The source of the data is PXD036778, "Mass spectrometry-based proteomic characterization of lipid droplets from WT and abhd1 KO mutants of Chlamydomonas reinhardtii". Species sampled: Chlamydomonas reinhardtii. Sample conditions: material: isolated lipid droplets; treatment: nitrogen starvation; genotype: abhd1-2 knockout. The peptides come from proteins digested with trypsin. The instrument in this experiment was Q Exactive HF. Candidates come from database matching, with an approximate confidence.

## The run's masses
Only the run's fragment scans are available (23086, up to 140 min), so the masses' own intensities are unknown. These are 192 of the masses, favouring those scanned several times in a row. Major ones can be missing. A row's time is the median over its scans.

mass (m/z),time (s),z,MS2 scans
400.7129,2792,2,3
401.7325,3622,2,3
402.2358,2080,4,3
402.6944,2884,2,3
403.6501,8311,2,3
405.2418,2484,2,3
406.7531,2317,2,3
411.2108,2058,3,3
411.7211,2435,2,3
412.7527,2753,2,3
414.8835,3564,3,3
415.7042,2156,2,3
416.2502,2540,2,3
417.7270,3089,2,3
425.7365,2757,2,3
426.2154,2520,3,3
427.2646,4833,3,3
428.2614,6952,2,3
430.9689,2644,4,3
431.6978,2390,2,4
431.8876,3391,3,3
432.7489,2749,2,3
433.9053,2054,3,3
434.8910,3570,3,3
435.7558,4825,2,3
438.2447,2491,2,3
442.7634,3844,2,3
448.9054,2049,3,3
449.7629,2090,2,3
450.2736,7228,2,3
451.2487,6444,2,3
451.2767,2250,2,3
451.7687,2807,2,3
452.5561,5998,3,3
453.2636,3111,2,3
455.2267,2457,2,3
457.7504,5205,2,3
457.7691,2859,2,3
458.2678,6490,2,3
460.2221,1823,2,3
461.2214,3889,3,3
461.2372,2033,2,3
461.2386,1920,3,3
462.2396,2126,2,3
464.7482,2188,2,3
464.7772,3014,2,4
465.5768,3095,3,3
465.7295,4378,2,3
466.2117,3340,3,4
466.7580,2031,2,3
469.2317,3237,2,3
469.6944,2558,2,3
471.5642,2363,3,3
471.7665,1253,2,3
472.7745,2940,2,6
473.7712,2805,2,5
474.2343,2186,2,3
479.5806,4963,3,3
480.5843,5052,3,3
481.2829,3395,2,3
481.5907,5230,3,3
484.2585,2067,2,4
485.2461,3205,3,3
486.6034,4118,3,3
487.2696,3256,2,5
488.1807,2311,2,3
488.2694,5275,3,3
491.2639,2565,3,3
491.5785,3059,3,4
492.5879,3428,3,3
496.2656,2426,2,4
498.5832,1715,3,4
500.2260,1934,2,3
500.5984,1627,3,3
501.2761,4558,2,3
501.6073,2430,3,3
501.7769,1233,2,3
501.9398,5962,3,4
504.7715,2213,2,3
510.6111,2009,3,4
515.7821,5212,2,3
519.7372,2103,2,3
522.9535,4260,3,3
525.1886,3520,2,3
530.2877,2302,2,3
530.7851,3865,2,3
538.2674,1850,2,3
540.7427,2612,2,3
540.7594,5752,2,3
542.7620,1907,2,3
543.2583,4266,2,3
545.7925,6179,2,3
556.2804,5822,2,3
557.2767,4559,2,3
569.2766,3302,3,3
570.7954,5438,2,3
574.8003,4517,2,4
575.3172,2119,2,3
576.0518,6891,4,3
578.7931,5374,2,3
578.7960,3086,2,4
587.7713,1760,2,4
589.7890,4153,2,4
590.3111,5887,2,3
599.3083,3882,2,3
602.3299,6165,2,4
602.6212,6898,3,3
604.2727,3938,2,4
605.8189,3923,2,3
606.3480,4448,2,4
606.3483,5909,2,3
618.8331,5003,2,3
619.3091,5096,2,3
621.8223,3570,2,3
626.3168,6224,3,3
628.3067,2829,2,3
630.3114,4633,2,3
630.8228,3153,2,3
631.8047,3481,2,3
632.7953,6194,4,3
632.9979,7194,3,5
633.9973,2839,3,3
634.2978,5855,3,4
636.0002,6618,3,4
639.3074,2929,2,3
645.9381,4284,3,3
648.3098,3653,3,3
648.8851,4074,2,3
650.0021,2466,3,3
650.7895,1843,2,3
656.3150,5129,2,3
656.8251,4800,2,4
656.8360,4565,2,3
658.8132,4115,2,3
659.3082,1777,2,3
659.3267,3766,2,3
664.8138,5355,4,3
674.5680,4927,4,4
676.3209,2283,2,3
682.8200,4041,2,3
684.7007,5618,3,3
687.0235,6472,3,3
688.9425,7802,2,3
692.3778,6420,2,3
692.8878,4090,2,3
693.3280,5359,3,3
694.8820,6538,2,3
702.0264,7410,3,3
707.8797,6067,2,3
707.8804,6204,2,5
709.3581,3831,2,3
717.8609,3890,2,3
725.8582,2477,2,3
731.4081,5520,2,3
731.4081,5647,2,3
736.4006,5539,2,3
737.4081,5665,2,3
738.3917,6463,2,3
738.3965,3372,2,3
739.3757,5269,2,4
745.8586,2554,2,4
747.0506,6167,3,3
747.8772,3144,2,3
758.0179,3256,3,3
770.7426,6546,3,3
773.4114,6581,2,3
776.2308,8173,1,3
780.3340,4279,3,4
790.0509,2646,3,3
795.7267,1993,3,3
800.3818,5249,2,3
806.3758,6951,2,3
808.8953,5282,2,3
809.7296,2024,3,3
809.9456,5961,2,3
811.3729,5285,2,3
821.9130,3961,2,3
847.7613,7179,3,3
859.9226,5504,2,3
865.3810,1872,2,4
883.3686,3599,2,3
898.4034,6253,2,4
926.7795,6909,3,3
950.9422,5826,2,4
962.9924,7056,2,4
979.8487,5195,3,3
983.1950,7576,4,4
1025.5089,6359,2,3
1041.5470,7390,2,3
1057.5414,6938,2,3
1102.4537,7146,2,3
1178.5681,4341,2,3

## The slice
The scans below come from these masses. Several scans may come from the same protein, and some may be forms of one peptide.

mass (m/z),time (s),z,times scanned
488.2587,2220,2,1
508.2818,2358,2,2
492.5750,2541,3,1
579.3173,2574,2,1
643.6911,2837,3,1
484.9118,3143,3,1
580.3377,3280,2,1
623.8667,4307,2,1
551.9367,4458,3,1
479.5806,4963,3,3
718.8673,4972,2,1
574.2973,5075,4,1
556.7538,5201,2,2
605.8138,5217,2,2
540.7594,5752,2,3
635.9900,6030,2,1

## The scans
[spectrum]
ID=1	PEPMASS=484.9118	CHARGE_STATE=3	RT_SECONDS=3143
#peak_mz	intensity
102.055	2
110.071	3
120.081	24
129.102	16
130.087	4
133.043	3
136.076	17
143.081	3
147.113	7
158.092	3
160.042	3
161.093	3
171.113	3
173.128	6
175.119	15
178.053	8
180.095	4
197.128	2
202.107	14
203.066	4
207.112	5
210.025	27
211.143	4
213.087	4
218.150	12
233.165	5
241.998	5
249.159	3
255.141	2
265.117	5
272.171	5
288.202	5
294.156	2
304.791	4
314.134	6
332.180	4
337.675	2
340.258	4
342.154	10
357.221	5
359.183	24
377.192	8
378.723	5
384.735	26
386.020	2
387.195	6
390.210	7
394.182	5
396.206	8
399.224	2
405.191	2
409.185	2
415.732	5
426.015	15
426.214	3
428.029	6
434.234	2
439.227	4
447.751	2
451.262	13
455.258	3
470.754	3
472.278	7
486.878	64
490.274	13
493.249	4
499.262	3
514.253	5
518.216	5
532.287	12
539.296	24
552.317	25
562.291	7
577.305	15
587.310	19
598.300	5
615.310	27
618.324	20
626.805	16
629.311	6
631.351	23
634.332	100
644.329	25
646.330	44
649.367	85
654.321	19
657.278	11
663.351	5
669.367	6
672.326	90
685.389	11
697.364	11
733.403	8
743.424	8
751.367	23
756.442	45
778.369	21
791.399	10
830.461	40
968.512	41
Peak labels: 175.119 y1 +R, 377.192 y2 +W[Oxidation], 490.274 y3 +L, 577.305 y4 +S, 634.332 y5 +G, 626.805 y10(2+), 357.221 b3 +TVR, 615.310 b5 +EE, 672.326 b6 +G, 158.092 y1-NH3, 359.183 y2-H2O, 654.321 b6-H2O, 173.128 a2, 587.310 a5, 102.055 imm. E, 120.081 imm. F
Interpretation: TVREEGFGSLW[Oxidation]R
Conf.: 0.90
Other candidates: none

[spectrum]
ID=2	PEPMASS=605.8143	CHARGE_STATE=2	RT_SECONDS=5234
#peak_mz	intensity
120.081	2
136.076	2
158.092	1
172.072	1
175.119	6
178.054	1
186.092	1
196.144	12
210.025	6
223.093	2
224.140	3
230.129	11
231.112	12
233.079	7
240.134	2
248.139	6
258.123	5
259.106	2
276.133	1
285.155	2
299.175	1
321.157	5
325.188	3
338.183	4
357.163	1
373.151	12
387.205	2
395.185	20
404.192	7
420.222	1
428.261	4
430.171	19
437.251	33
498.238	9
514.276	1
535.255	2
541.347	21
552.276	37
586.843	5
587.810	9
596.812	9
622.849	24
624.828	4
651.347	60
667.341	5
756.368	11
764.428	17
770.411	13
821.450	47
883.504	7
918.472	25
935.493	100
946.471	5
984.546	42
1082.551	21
Peak labels: 175.119 y1 +R, 338.183 y2 +Y, 437.251 y3 +V, 552.276 y4 +D, 651.347 y5 +V, 764.428 y6 +L, 821.450 y7 +G, 935.493 y8 +N, 1082.551 y9 +F, 276.133 b2 +QF, 158.092 y1-NH3, 321.157 y2-NH3, 420.222 y3-NH3, 535.255 y4-NH3, 918.472 y8-NH3, 258.123 b2-H2O, 259.106 b2-NH3, 373.151 b3-NH3, 430.171 b4-NH3, 756.368 b7-H2O, 248.139 a2, 596.812 precursor-H2O(2+), 172.072 internal NG, 285.155 internal NGL, 120.081 imm. F, 136.076 imm. Y
Interpretation: QFNGLVDVYR
Conf.: 0.99
Other candidates: none

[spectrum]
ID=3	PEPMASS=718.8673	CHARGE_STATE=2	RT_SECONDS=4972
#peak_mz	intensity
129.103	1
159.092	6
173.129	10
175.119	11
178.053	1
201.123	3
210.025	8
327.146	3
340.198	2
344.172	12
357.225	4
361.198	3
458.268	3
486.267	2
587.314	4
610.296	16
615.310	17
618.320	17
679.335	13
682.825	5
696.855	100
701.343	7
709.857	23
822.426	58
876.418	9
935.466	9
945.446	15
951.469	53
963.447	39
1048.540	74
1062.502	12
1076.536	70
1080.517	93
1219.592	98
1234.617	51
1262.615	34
Relative to scan 1, this peptide measures about 15.99 Da lighter. The peaks in common include that scan's b3, b5 and y1. Shifted by that mass: scan 1's y2 to 361.198.
Peak labels: 175.119 y1 +R, 361.198 y2 +W, 822.426 y7, 951.469 y8 +E, 1080.517 y9 +E, 201.123 b2 +TV, 357.225 b3 +R, 486.267 b4 +E, 615.310 b5 +E, 876.418 b8 +GFG, 963.447 b9 +S, 1076.536 b10 +L, 1262.615 b11 +W, 344.172 y2-NH3, 1062.502 y9-H2O, 1219.592 y10-NH3, 610.296 y10-NH3(2+), 340.198 b3-NH3, 945.446 b9-H2O, 173.129 a2, 458.268 a4, 587.314 a5, 1048.540 a10, 1234.617 a11, 709.857 precursor-H2O(2+), 159.092 imm. W
Interpretation: TVREEGFGSLWR
Conf.: 0.99
Other candidates: none

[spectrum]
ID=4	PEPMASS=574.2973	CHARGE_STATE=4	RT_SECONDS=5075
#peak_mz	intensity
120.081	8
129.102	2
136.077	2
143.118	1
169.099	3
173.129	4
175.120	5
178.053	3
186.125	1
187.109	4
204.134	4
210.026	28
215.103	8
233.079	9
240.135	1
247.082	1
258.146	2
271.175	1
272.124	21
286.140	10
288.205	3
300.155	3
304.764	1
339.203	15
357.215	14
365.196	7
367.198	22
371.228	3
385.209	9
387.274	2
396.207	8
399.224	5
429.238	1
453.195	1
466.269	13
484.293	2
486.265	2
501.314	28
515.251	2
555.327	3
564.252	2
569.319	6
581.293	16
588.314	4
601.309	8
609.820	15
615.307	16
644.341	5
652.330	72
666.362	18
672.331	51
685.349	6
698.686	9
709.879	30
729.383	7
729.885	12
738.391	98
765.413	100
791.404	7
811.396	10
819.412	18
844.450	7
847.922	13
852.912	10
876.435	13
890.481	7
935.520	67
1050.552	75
Relative to scan 3, this peptide measures about 857.44 Da heavier. The peaks in common include that scan's b4, b5, b8 and y1.
Peak labels: 175.120 y1 +R, 288.205 y2 +I, 387.274 y3 +V, 501.314 y4 +N, 844.450 y8, 609.820 y10(2+) +W[Dioxidation]R, 666.362 y11(2+) +L, 709.879 y12(2+) +S, 738.391 y13(2+) +G, 698.686 y18(3+), 486.265 b4, 615.307 b5 +E, 672.331 b6 +G, 819.412 b7 +F, 876.435 b8 +G, 811.396 b14(2+), 271.175 y2-NH3, 484.293 y4-NH3, 555.327 y5-NH3, 601.309 y10-NH3(2+), 729.383 y13-H2O(2+), 729.885 y13-NH3(2+), 852.912 b15-H2O(2+), 173.129 a2, 644.341 a6, 791.404 a7, 240.135 internal GSL-H2O, 258.146 internal GSL, 120.081 imm. F
Interpretation: TVREEGFGSLW[Dioxidation]RGNTANVIR
Conf.: 0.85
Other candidates: none

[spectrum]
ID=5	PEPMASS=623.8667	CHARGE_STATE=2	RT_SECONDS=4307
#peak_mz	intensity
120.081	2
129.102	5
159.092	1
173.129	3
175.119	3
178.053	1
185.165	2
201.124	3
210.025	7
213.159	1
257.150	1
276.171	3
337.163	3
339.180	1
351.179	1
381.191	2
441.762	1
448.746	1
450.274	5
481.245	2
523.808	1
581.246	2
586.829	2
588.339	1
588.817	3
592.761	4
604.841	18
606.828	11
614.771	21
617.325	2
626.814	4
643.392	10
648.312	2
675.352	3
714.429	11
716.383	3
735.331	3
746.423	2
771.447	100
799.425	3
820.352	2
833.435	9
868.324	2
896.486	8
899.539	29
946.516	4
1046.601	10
Peak labels: 175.119 y1 +R, 643.392 y6, 714.429 y7 +A, 771.447 y8 +G, 899.539 y9 +K, 450.274 y9(2+), 1046.601 y10 +F, 523.808 y10(2+), 201.124 b2 +SL, 441.762 y9-NH3(2+), 173.129 a2, 276.171 internal FK, 120.081 imm. F
Interpretation: SLFKGAGANILR
Conf.: 0.99
Other candidates: none

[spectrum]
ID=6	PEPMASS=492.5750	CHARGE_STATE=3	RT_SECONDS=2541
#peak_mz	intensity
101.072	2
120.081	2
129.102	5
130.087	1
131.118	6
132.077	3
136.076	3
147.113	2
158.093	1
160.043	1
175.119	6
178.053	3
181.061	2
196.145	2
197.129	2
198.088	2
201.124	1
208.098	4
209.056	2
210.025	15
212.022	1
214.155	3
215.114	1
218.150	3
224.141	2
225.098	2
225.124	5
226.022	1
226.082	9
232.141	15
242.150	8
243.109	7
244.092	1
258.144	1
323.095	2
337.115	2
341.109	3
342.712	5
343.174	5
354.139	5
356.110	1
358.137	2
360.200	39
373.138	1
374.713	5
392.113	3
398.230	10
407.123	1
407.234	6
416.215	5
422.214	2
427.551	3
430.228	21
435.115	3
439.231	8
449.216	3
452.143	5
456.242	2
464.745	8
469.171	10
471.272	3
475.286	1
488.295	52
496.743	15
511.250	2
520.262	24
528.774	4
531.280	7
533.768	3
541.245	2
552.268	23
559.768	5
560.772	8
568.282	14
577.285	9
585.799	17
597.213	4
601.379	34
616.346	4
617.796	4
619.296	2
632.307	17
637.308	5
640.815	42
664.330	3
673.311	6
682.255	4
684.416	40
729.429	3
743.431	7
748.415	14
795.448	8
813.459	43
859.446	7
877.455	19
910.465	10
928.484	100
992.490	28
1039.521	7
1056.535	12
Peak labels: 175.119 y1 +R, 232.141 y2 +G, 360.200 y3 +Q, 488.295 y4 +K, 601.379 y5 +I, 748.415 y6 +M[Oxidation], 374.713 y6(2+), 877.455 y7 +E, 439.231 y7(2+), 992.490 y8 +D, 496.743 y8(2+), 560.772 y9(2+) +Q, 617.796 y10(2+) +N, 242.150 b2 +IQ, 158.093 y1-NH3, 215.114 y2-NH3, 343.174 y3-NH3, 471.272 y4-NH3, 684.416 y6-CH4SO, 342.712 y6-CH4SO(2+), 813.459 y7-CH4SO, 859.446 y7-H2O, 407.234 y7-CH4SO(2+), 430.228 y7-H2O(2+), 928.484 y8-CH4SO, 464.745 y8-CH4SO(2+), 528.774 y9-CH4SO(2+), 552.268 y9-NH3(2+), 585.799 y10-CH4SO(2+), 673.311 y11-NH3(2+), 224.141 b2-H2O, 225.124 b2-NH3, 214.155 a2, 358.137 internal NQD, 373.138 internal QDE, 392.113 internal DEM[Oxidation], 101.072 imm. Q
Interpretation: IQNQDEM[Oxidation]IKQGR
Conf.: 0.90
Other candidates: none

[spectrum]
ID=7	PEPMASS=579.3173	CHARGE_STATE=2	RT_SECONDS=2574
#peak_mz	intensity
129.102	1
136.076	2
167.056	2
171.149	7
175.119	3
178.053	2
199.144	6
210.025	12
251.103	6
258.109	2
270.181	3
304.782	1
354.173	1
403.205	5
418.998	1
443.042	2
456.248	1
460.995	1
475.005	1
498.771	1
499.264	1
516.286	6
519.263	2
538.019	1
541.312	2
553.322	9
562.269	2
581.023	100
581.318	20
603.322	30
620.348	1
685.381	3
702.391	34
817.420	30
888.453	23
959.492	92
Peak labels: 175.119 y1 +R, 403.205 y4 +GNG, 516.286 y5 +I, 603.322 y6 +S, 702.391 y7 +V, 817.420 y8 +D, 888.453 y9 +A, 959.492 y10 +A, 199.144 b2 +VV, 270.181 b3 +A, 456.248 b5 +AD, 499.264 y5-NH3, 171.149 a2, 258.109 internal AAD
Interpretation: VVAADVSIGNGR
Conf.: 0.99
Other candidates: none

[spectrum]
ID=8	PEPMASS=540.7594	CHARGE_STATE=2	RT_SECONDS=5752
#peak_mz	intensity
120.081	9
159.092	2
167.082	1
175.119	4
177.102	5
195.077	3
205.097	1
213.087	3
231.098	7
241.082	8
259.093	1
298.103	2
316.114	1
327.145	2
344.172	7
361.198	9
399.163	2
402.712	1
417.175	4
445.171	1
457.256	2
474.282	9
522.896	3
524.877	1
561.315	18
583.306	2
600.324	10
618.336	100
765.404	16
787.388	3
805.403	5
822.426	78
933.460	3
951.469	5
Against scan 3, the neutral mass is about 356.22 Da lighter. Recurring here: scan 3's y1, y2, y7 and y8. Shifted by that mass: that scan's b5 to 259.093 (b2 here).
Peak labels: 175.119 y1 +R, 361.198 y2 +W, 474.282 y3 +L, 561.315 y4 +S, 618.336 y5 +G, 765.404 y6 +F, 822.426 y7 +G, 951.469 y8 +E, 259.093 b2 +EE, 316.114 b3 +G, 344.172 y2-NH3, 457.256 y3-NH3, 600.324 y5-H2O, 805.403 y7-NH3, 402.712 y7-H2O(2+), 933.460 y8-H2O, 241.082 b2-H2O, 298.103 b3-H2O, 445.171 b4-H2O, 231.098 a2, 177.102 internal GF-CO, 205.097 internal GF, 120.081 imm. F, 159.092 imm. W
Interpretation: EEGFGSLWR
Conf.: 0.99
Other candidates: none

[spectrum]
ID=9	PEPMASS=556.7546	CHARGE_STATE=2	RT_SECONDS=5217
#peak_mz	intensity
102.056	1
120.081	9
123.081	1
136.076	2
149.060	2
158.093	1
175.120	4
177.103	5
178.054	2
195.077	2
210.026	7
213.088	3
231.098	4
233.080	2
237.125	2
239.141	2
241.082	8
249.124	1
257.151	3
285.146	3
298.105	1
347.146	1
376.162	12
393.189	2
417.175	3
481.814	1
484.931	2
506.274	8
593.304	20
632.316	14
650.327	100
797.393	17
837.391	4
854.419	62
Compared with scan 8, the neutral mass is about 31.99 Da heavier. Shared peaks include scan 8's y1. Shifted by that mass: scan 8's y2 to 393.189, y3 to 506.274, y4 to 593.304, y5 to 650.327, y6 to 797.393.
Peak labels: 175.120 y1 +R, 393.189 y2 +W[Dioxidation], 506.274 y3 +L, 593.304 y4 +S, 650.327 y5 +G, 797.393 y6 +F, 854.419 y7 +G, 158.093 y1-NH3, 376.162 y2-NH3, 632.316 y5-H2O, 837.391 y7-NH3, 241.082 b2-H2O, 298.105 b3-H2O, 102.056 a1, 231.098 a2, 120.081 imm. F
Interpretation: EEGFGSLW[Dioxidation]R
Conf.: 0.90
Other candidates: none

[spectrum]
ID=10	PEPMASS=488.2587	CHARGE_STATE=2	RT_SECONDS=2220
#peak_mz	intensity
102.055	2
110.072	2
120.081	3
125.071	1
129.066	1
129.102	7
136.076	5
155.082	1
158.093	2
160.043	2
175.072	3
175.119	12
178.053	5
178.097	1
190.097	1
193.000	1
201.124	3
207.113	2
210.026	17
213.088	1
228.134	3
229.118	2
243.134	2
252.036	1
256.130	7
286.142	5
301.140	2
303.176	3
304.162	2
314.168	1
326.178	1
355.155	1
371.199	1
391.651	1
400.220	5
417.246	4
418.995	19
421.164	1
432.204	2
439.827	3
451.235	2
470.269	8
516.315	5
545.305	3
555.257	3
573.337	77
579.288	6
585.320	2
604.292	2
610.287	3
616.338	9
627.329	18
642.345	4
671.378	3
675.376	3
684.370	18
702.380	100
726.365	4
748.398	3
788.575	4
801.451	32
Peak labels: 175.119 y1 +R, 304.162 y2 +E, 417.246 y3 +I, 516.315 y4 +V, 573.337 y5 +G, 702.380 y6 +E, 801.451 y7 +V, 175.072 b2 +SS, 158.093 y1-NH3, 400.220 y3-NH3, 684.370 y6-H2O, 256.130 b3-H2O, 201.124 internal VE-CO, 229.118 internal VE, 243.134 internal IE, 286.142 internal VEG, 102.055 imm. E
Interpretation: SSVEGVIER
Conf.: 0.99
Other candidates: none

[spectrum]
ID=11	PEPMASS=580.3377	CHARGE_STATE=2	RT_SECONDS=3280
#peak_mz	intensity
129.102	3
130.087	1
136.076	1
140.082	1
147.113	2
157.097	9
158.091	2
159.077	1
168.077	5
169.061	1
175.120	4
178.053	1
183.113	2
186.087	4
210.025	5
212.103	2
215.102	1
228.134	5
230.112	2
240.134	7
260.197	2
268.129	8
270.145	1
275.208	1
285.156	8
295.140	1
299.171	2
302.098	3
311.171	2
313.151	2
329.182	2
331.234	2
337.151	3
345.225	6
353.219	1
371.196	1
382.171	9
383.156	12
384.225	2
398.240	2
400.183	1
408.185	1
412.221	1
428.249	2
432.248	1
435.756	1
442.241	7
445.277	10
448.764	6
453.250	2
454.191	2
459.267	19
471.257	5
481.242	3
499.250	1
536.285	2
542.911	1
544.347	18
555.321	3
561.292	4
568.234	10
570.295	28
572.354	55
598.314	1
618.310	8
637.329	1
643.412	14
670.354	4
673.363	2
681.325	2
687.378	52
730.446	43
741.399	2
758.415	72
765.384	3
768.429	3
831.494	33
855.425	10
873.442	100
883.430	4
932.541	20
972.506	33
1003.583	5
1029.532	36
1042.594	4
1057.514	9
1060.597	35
Peak labels: 147.113 y1 +K, 260.197 y2 +I, 331.234 y3 +A, 445.277 y4 +N, 544.347 y5 +V, 643.412 y6 +V, 730.446 y7 +S, 831.494 y8 +T, 932.541 y9 +T, 1003.583 y10 +A, 1060.597 y11 +G, 157.097 b2 +VG, 228.134 b3 +A, 329.182 b4 +T, 130.087 y1-NH3, 428.249 y4-NH3, 1042.594 y11-H2O, 311.171 b4-H2O, 412.221 b5-H2O, 499.250 b6-H2O, 598.314 b7-H2O, 129.102 a2, 212.103 internal GAT-H2O, 230.112 internal GAT, 299.171 internal NAI, 384.225 internal VVNA, 398.240 internal VNAI
Interpretation: VGATTSVVNAIK
Conf.: 0.99
Other candidates: none
Likely interfering peptide: QGVDADINGLR (2+, m/z 579.30): 175.120 y1, 186.087 b2, 285.156 b3, 345.225 y3, 400.183 b4, 459.267 y4, 572.354 y5, 687.378 y6, 758.415 y7, 873.442 y8, 972.506 y9, 1029.532 y10

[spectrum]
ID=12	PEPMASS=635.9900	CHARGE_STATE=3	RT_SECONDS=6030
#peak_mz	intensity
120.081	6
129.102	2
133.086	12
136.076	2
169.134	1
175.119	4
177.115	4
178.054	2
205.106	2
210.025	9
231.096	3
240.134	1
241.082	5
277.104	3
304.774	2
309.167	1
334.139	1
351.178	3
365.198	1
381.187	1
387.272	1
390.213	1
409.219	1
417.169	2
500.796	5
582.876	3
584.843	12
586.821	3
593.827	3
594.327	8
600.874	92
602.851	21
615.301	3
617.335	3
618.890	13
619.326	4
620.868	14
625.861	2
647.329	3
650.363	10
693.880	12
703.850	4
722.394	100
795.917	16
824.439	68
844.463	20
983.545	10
Against scan 4, this peptide measures about 388.21 Da lighter. Recurring here: scan 4's y1, y3 and y8.
Peak labels: 175.119 y1 +R, 387.272 y3 +VI, 844.463 y8, 593.827 y10(2+) +WR, 650.363 y11(2+) +L, 693.880 y12(2+) +S, 722.394 y13(2+) +G, 824.439 y15(2+) +GF, 983.545 y9-NH3, 241.082 b2-H2O, 231.096 a2, 334.139 internal EGF, 120.081 imm. F
Interpretation: EEGFGSLWRGNTANVIR
Conf.: 0.99
Other candidates: none

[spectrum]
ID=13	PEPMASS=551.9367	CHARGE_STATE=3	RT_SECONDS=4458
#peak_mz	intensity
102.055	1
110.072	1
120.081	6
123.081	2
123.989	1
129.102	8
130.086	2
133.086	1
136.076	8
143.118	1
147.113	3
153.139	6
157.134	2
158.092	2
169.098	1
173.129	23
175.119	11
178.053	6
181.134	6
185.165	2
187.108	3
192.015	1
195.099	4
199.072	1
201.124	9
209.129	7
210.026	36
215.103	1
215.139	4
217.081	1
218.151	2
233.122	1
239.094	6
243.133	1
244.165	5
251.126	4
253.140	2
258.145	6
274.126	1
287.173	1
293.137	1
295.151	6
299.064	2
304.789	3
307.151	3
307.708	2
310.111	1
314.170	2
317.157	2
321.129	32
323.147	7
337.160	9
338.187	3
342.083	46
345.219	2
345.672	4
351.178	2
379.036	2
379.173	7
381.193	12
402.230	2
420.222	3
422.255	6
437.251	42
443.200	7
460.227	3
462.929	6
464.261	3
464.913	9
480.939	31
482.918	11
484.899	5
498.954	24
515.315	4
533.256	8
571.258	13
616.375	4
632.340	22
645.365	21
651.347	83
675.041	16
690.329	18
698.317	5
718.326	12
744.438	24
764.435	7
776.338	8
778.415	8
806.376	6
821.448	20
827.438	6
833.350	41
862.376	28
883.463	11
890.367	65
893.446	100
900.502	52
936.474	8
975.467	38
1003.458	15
Compared with scan 2, the neutral mass is about 443.17 Da heavier. Shared peaks include that scan's y1, y2, y3, y5, y6 and y7.
Peak labels: 175.119 y1 +R, 338.187 y2 +Y, 437.251 y3 +V, 651.347 y5 +VD, 764.435 y6 +L, 821.448 y7 +G, 936.474 y8 +N[Deamidated], 443.200 b5, 571.258 b6 +Q, 718.326 b7 +F, 833.350 b8 +N[Deamidated], 890.367 b9 +G, 1003.458 b10 +L, 158.092 y1-NH3, 420.222 y3-NH3, 402.230 y7-H2O(2+), 460.227 y8-NH3(2+), 690.329 a7, 862.376 a9, 975.467 a10, 314.170 internal VDV, 120.081 imm. F, 136.076 imm. Y
Interpretation: GGGDRQFN[Deamidated]GLVDVYR
Conf.: 0.99
Other candidates: none

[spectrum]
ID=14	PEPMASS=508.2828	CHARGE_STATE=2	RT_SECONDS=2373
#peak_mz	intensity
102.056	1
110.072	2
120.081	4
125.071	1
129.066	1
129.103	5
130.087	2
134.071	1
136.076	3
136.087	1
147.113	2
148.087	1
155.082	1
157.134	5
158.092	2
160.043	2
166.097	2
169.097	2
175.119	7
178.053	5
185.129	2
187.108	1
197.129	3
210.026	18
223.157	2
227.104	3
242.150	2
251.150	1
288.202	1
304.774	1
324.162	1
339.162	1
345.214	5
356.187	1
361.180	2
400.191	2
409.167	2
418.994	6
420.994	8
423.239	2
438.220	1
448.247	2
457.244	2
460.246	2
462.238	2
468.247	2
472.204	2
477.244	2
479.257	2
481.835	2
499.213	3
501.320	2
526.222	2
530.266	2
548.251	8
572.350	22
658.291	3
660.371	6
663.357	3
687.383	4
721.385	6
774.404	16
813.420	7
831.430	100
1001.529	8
Peak labels: 175.119 y1 +R, 288.202 y2 +I, 501.320 y4 +NV, 572.350 y5 +A, 687.383 y6 +D, 774.404 y7 +S, 831.430 y8 +G, 185.129 b2 +AL, 242.150 b3 +G, 158.092 y1-NH3, 813.420 y8-H2O, 157.134 a2
Interpretation: ALGSDANVIR
Conf.: 0.90
Other candidates: none

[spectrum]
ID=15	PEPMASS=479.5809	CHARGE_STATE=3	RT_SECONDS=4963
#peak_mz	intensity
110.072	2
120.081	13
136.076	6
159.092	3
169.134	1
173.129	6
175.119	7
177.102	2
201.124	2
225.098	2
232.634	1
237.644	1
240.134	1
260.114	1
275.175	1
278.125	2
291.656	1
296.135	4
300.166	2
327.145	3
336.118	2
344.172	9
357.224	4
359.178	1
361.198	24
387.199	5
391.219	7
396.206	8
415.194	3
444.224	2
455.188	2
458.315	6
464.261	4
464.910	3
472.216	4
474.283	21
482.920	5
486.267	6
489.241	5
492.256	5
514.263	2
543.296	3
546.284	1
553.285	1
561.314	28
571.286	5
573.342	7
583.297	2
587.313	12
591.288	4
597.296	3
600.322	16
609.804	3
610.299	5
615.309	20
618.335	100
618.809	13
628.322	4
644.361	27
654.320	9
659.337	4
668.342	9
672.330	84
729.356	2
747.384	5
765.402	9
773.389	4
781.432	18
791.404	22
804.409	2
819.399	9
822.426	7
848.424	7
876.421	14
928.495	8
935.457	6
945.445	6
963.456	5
Same neutral mass as scan 3, at another charge and at about the same time. Shared peaks include scan 3's b3, b4, b5, b8, b9, y1, y2 and y7.
Peak labels: 175.119 y1 +R, 361.198 y2 +W, 474.283 y3 +L, 237.644 y3(2+), 561.314 y4 +S, 618.335 y5 +G, 765.402 y6 +F, 822.426 y7 +G, 618.809 y10(2+) +REE, 668.342 y11(2+) +V, 201.124 b2 +TV, 357.224 b3 +R, 486.267 b4 +E, 615.309 b5 +E, 672.330 b6 +G, 819.399 b7 +F, 876.421 b8 +G, 963.456 b9 +S, 344.172 y2-NH3, 600.322 y5-H2O, 804.409 y7-H2O, 609.804 y10-H2O(2+), 610.299 y10-NH3(2+), 659.337 y11-H2O(2+), 597.296 b5-H2O, 654.320 b6-H2O, 945.445 b9-H2O, 173.129 a2, 587.313 a5, 791.404 a7, 848.424 a8, 935.457 a9, 387.199 internal SLW, 415.194 internal REE, 444.224 internal GSLW, 472.216 internal REEG, 514.263 internal VREE, 120.081 imm. F, 159.092 imm. W
Interpretation: TVREEGFGSLWR
Conf.: 0.99
Other candidates: none

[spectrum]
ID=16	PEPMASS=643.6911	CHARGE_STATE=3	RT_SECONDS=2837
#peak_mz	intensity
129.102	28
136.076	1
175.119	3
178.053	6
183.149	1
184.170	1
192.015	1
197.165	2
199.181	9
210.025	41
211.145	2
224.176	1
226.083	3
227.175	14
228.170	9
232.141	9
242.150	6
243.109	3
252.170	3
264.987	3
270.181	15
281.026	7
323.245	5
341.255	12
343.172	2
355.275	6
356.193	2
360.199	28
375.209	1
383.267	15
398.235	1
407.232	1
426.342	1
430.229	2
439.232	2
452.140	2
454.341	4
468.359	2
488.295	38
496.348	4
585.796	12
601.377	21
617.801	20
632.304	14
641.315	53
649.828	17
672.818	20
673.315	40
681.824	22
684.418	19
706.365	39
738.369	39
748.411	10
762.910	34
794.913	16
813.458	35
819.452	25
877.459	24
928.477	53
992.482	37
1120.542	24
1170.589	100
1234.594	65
Against scan 6, the neutral mass is about 453.35 Da heavier. The peaks in common include that scan's y3, y4, y5, y6, y7, y7(2+), y8 and y10(2+).
Peak labels: 175.119 y1 +R, 232.141 y2 +G, 360.199 y3 +Q, 488.295 y4 +K, 601.377 y5 +I, 748.411 y6 +M[Oxidation], 877.459 y7 +E, 439.232 y7(2+), 992.482 y8 +D, 1120.542 y9 +Q, 1234.594 y10 +N, 617.801 y10(2+), 681.824 y11(2+) +Q, 738.369 y12(2+) +I, 794.913 y13(2+) +L, 228.170 b2 +VK, 341.255 b3 +L, 454.341 b4 +L, 343.172 y3-NH3, 684.418 y6-CH4SO, 813.458 y7-CH4SO, 407.232 y7-CH4SO(2+), 430.229 y7-H2O(2+), 1170.589 y10-CH4SO, 585.796 y10-CH4SO(2+), 649.828 y11-CH4SO(2+), 672.818 y11-H2O(2+), 673.315 y11-NH3(2+), 706.365 y12-CH4SO(2+), 762.910 y13-CH4SO(2+), 211.145 b2-NH3, 323.245 b3-H2O, 426.342 a4, 199.181 internal LL-CO, 227.175 internal LL, 242.150 internal IQ, 243.109 internal QN, 356.193 internal IQN
Interpretation: VKLLIQNQDEM[Oxidation]IKQGR
Conf.: 0.99
Other candidates: none

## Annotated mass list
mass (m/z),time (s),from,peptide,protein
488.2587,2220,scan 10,SSVEGVIER,Proline dehydrogenase (A0A2K3E796)
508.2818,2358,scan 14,ALGSDANVIR,FAS1 domain-containing protein (A0A2K3D1W6)
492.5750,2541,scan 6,IQNQDEM[Oxidation]IKQGR,ABT
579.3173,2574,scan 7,VVAADVSIGNGR,FAS1 domain-containing protein (A0A2K3D1W6)
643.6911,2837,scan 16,VKLLIQNQDEM[Oxidation]IKQGR,ABT
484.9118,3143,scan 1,TVREEGFGSLW[Oxidation]R,ABT
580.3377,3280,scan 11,VGATTSVVNAIK,Uncharacterized protein (A0A2K3DRU1)
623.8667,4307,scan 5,SLFKGAGANILR,ABT
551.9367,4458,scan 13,GGGDRQFN[Deamidated]GLVDVYR,ABT
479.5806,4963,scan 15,TVREEGFGSLWR,ABT
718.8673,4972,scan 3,TVREEGFGSLWR,ABT
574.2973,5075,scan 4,TVREEGFGSLW[Dioxidation]RGNTANVIR,ABT
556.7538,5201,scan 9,EEGFGSLW[Dioxidation]R,ABT
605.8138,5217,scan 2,QFNGLVDVYR,ABT
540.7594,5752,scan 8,EEGFGSLWR,ABT
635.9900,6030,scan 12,EEGFGSLWRGNTANVIR,ABT

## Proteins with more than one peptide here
- Scans 1, 2, 3, 4, 5, 6, 8, 9, 12, 13, 15 and 16: 9 peptides of ADP,ATP carrier protein (ABT, P27080). These scans cover residues 32-47, 62-81, 150-164 and 269-280 of its 308 residues.
- Scans 7 and 14: 2 peptides of FAS1 domain-containing protein (CHLRE_12g492650v5, A0A2K3D1W6). These scans cover residues 142-151 and 440-451 of its 660 residues.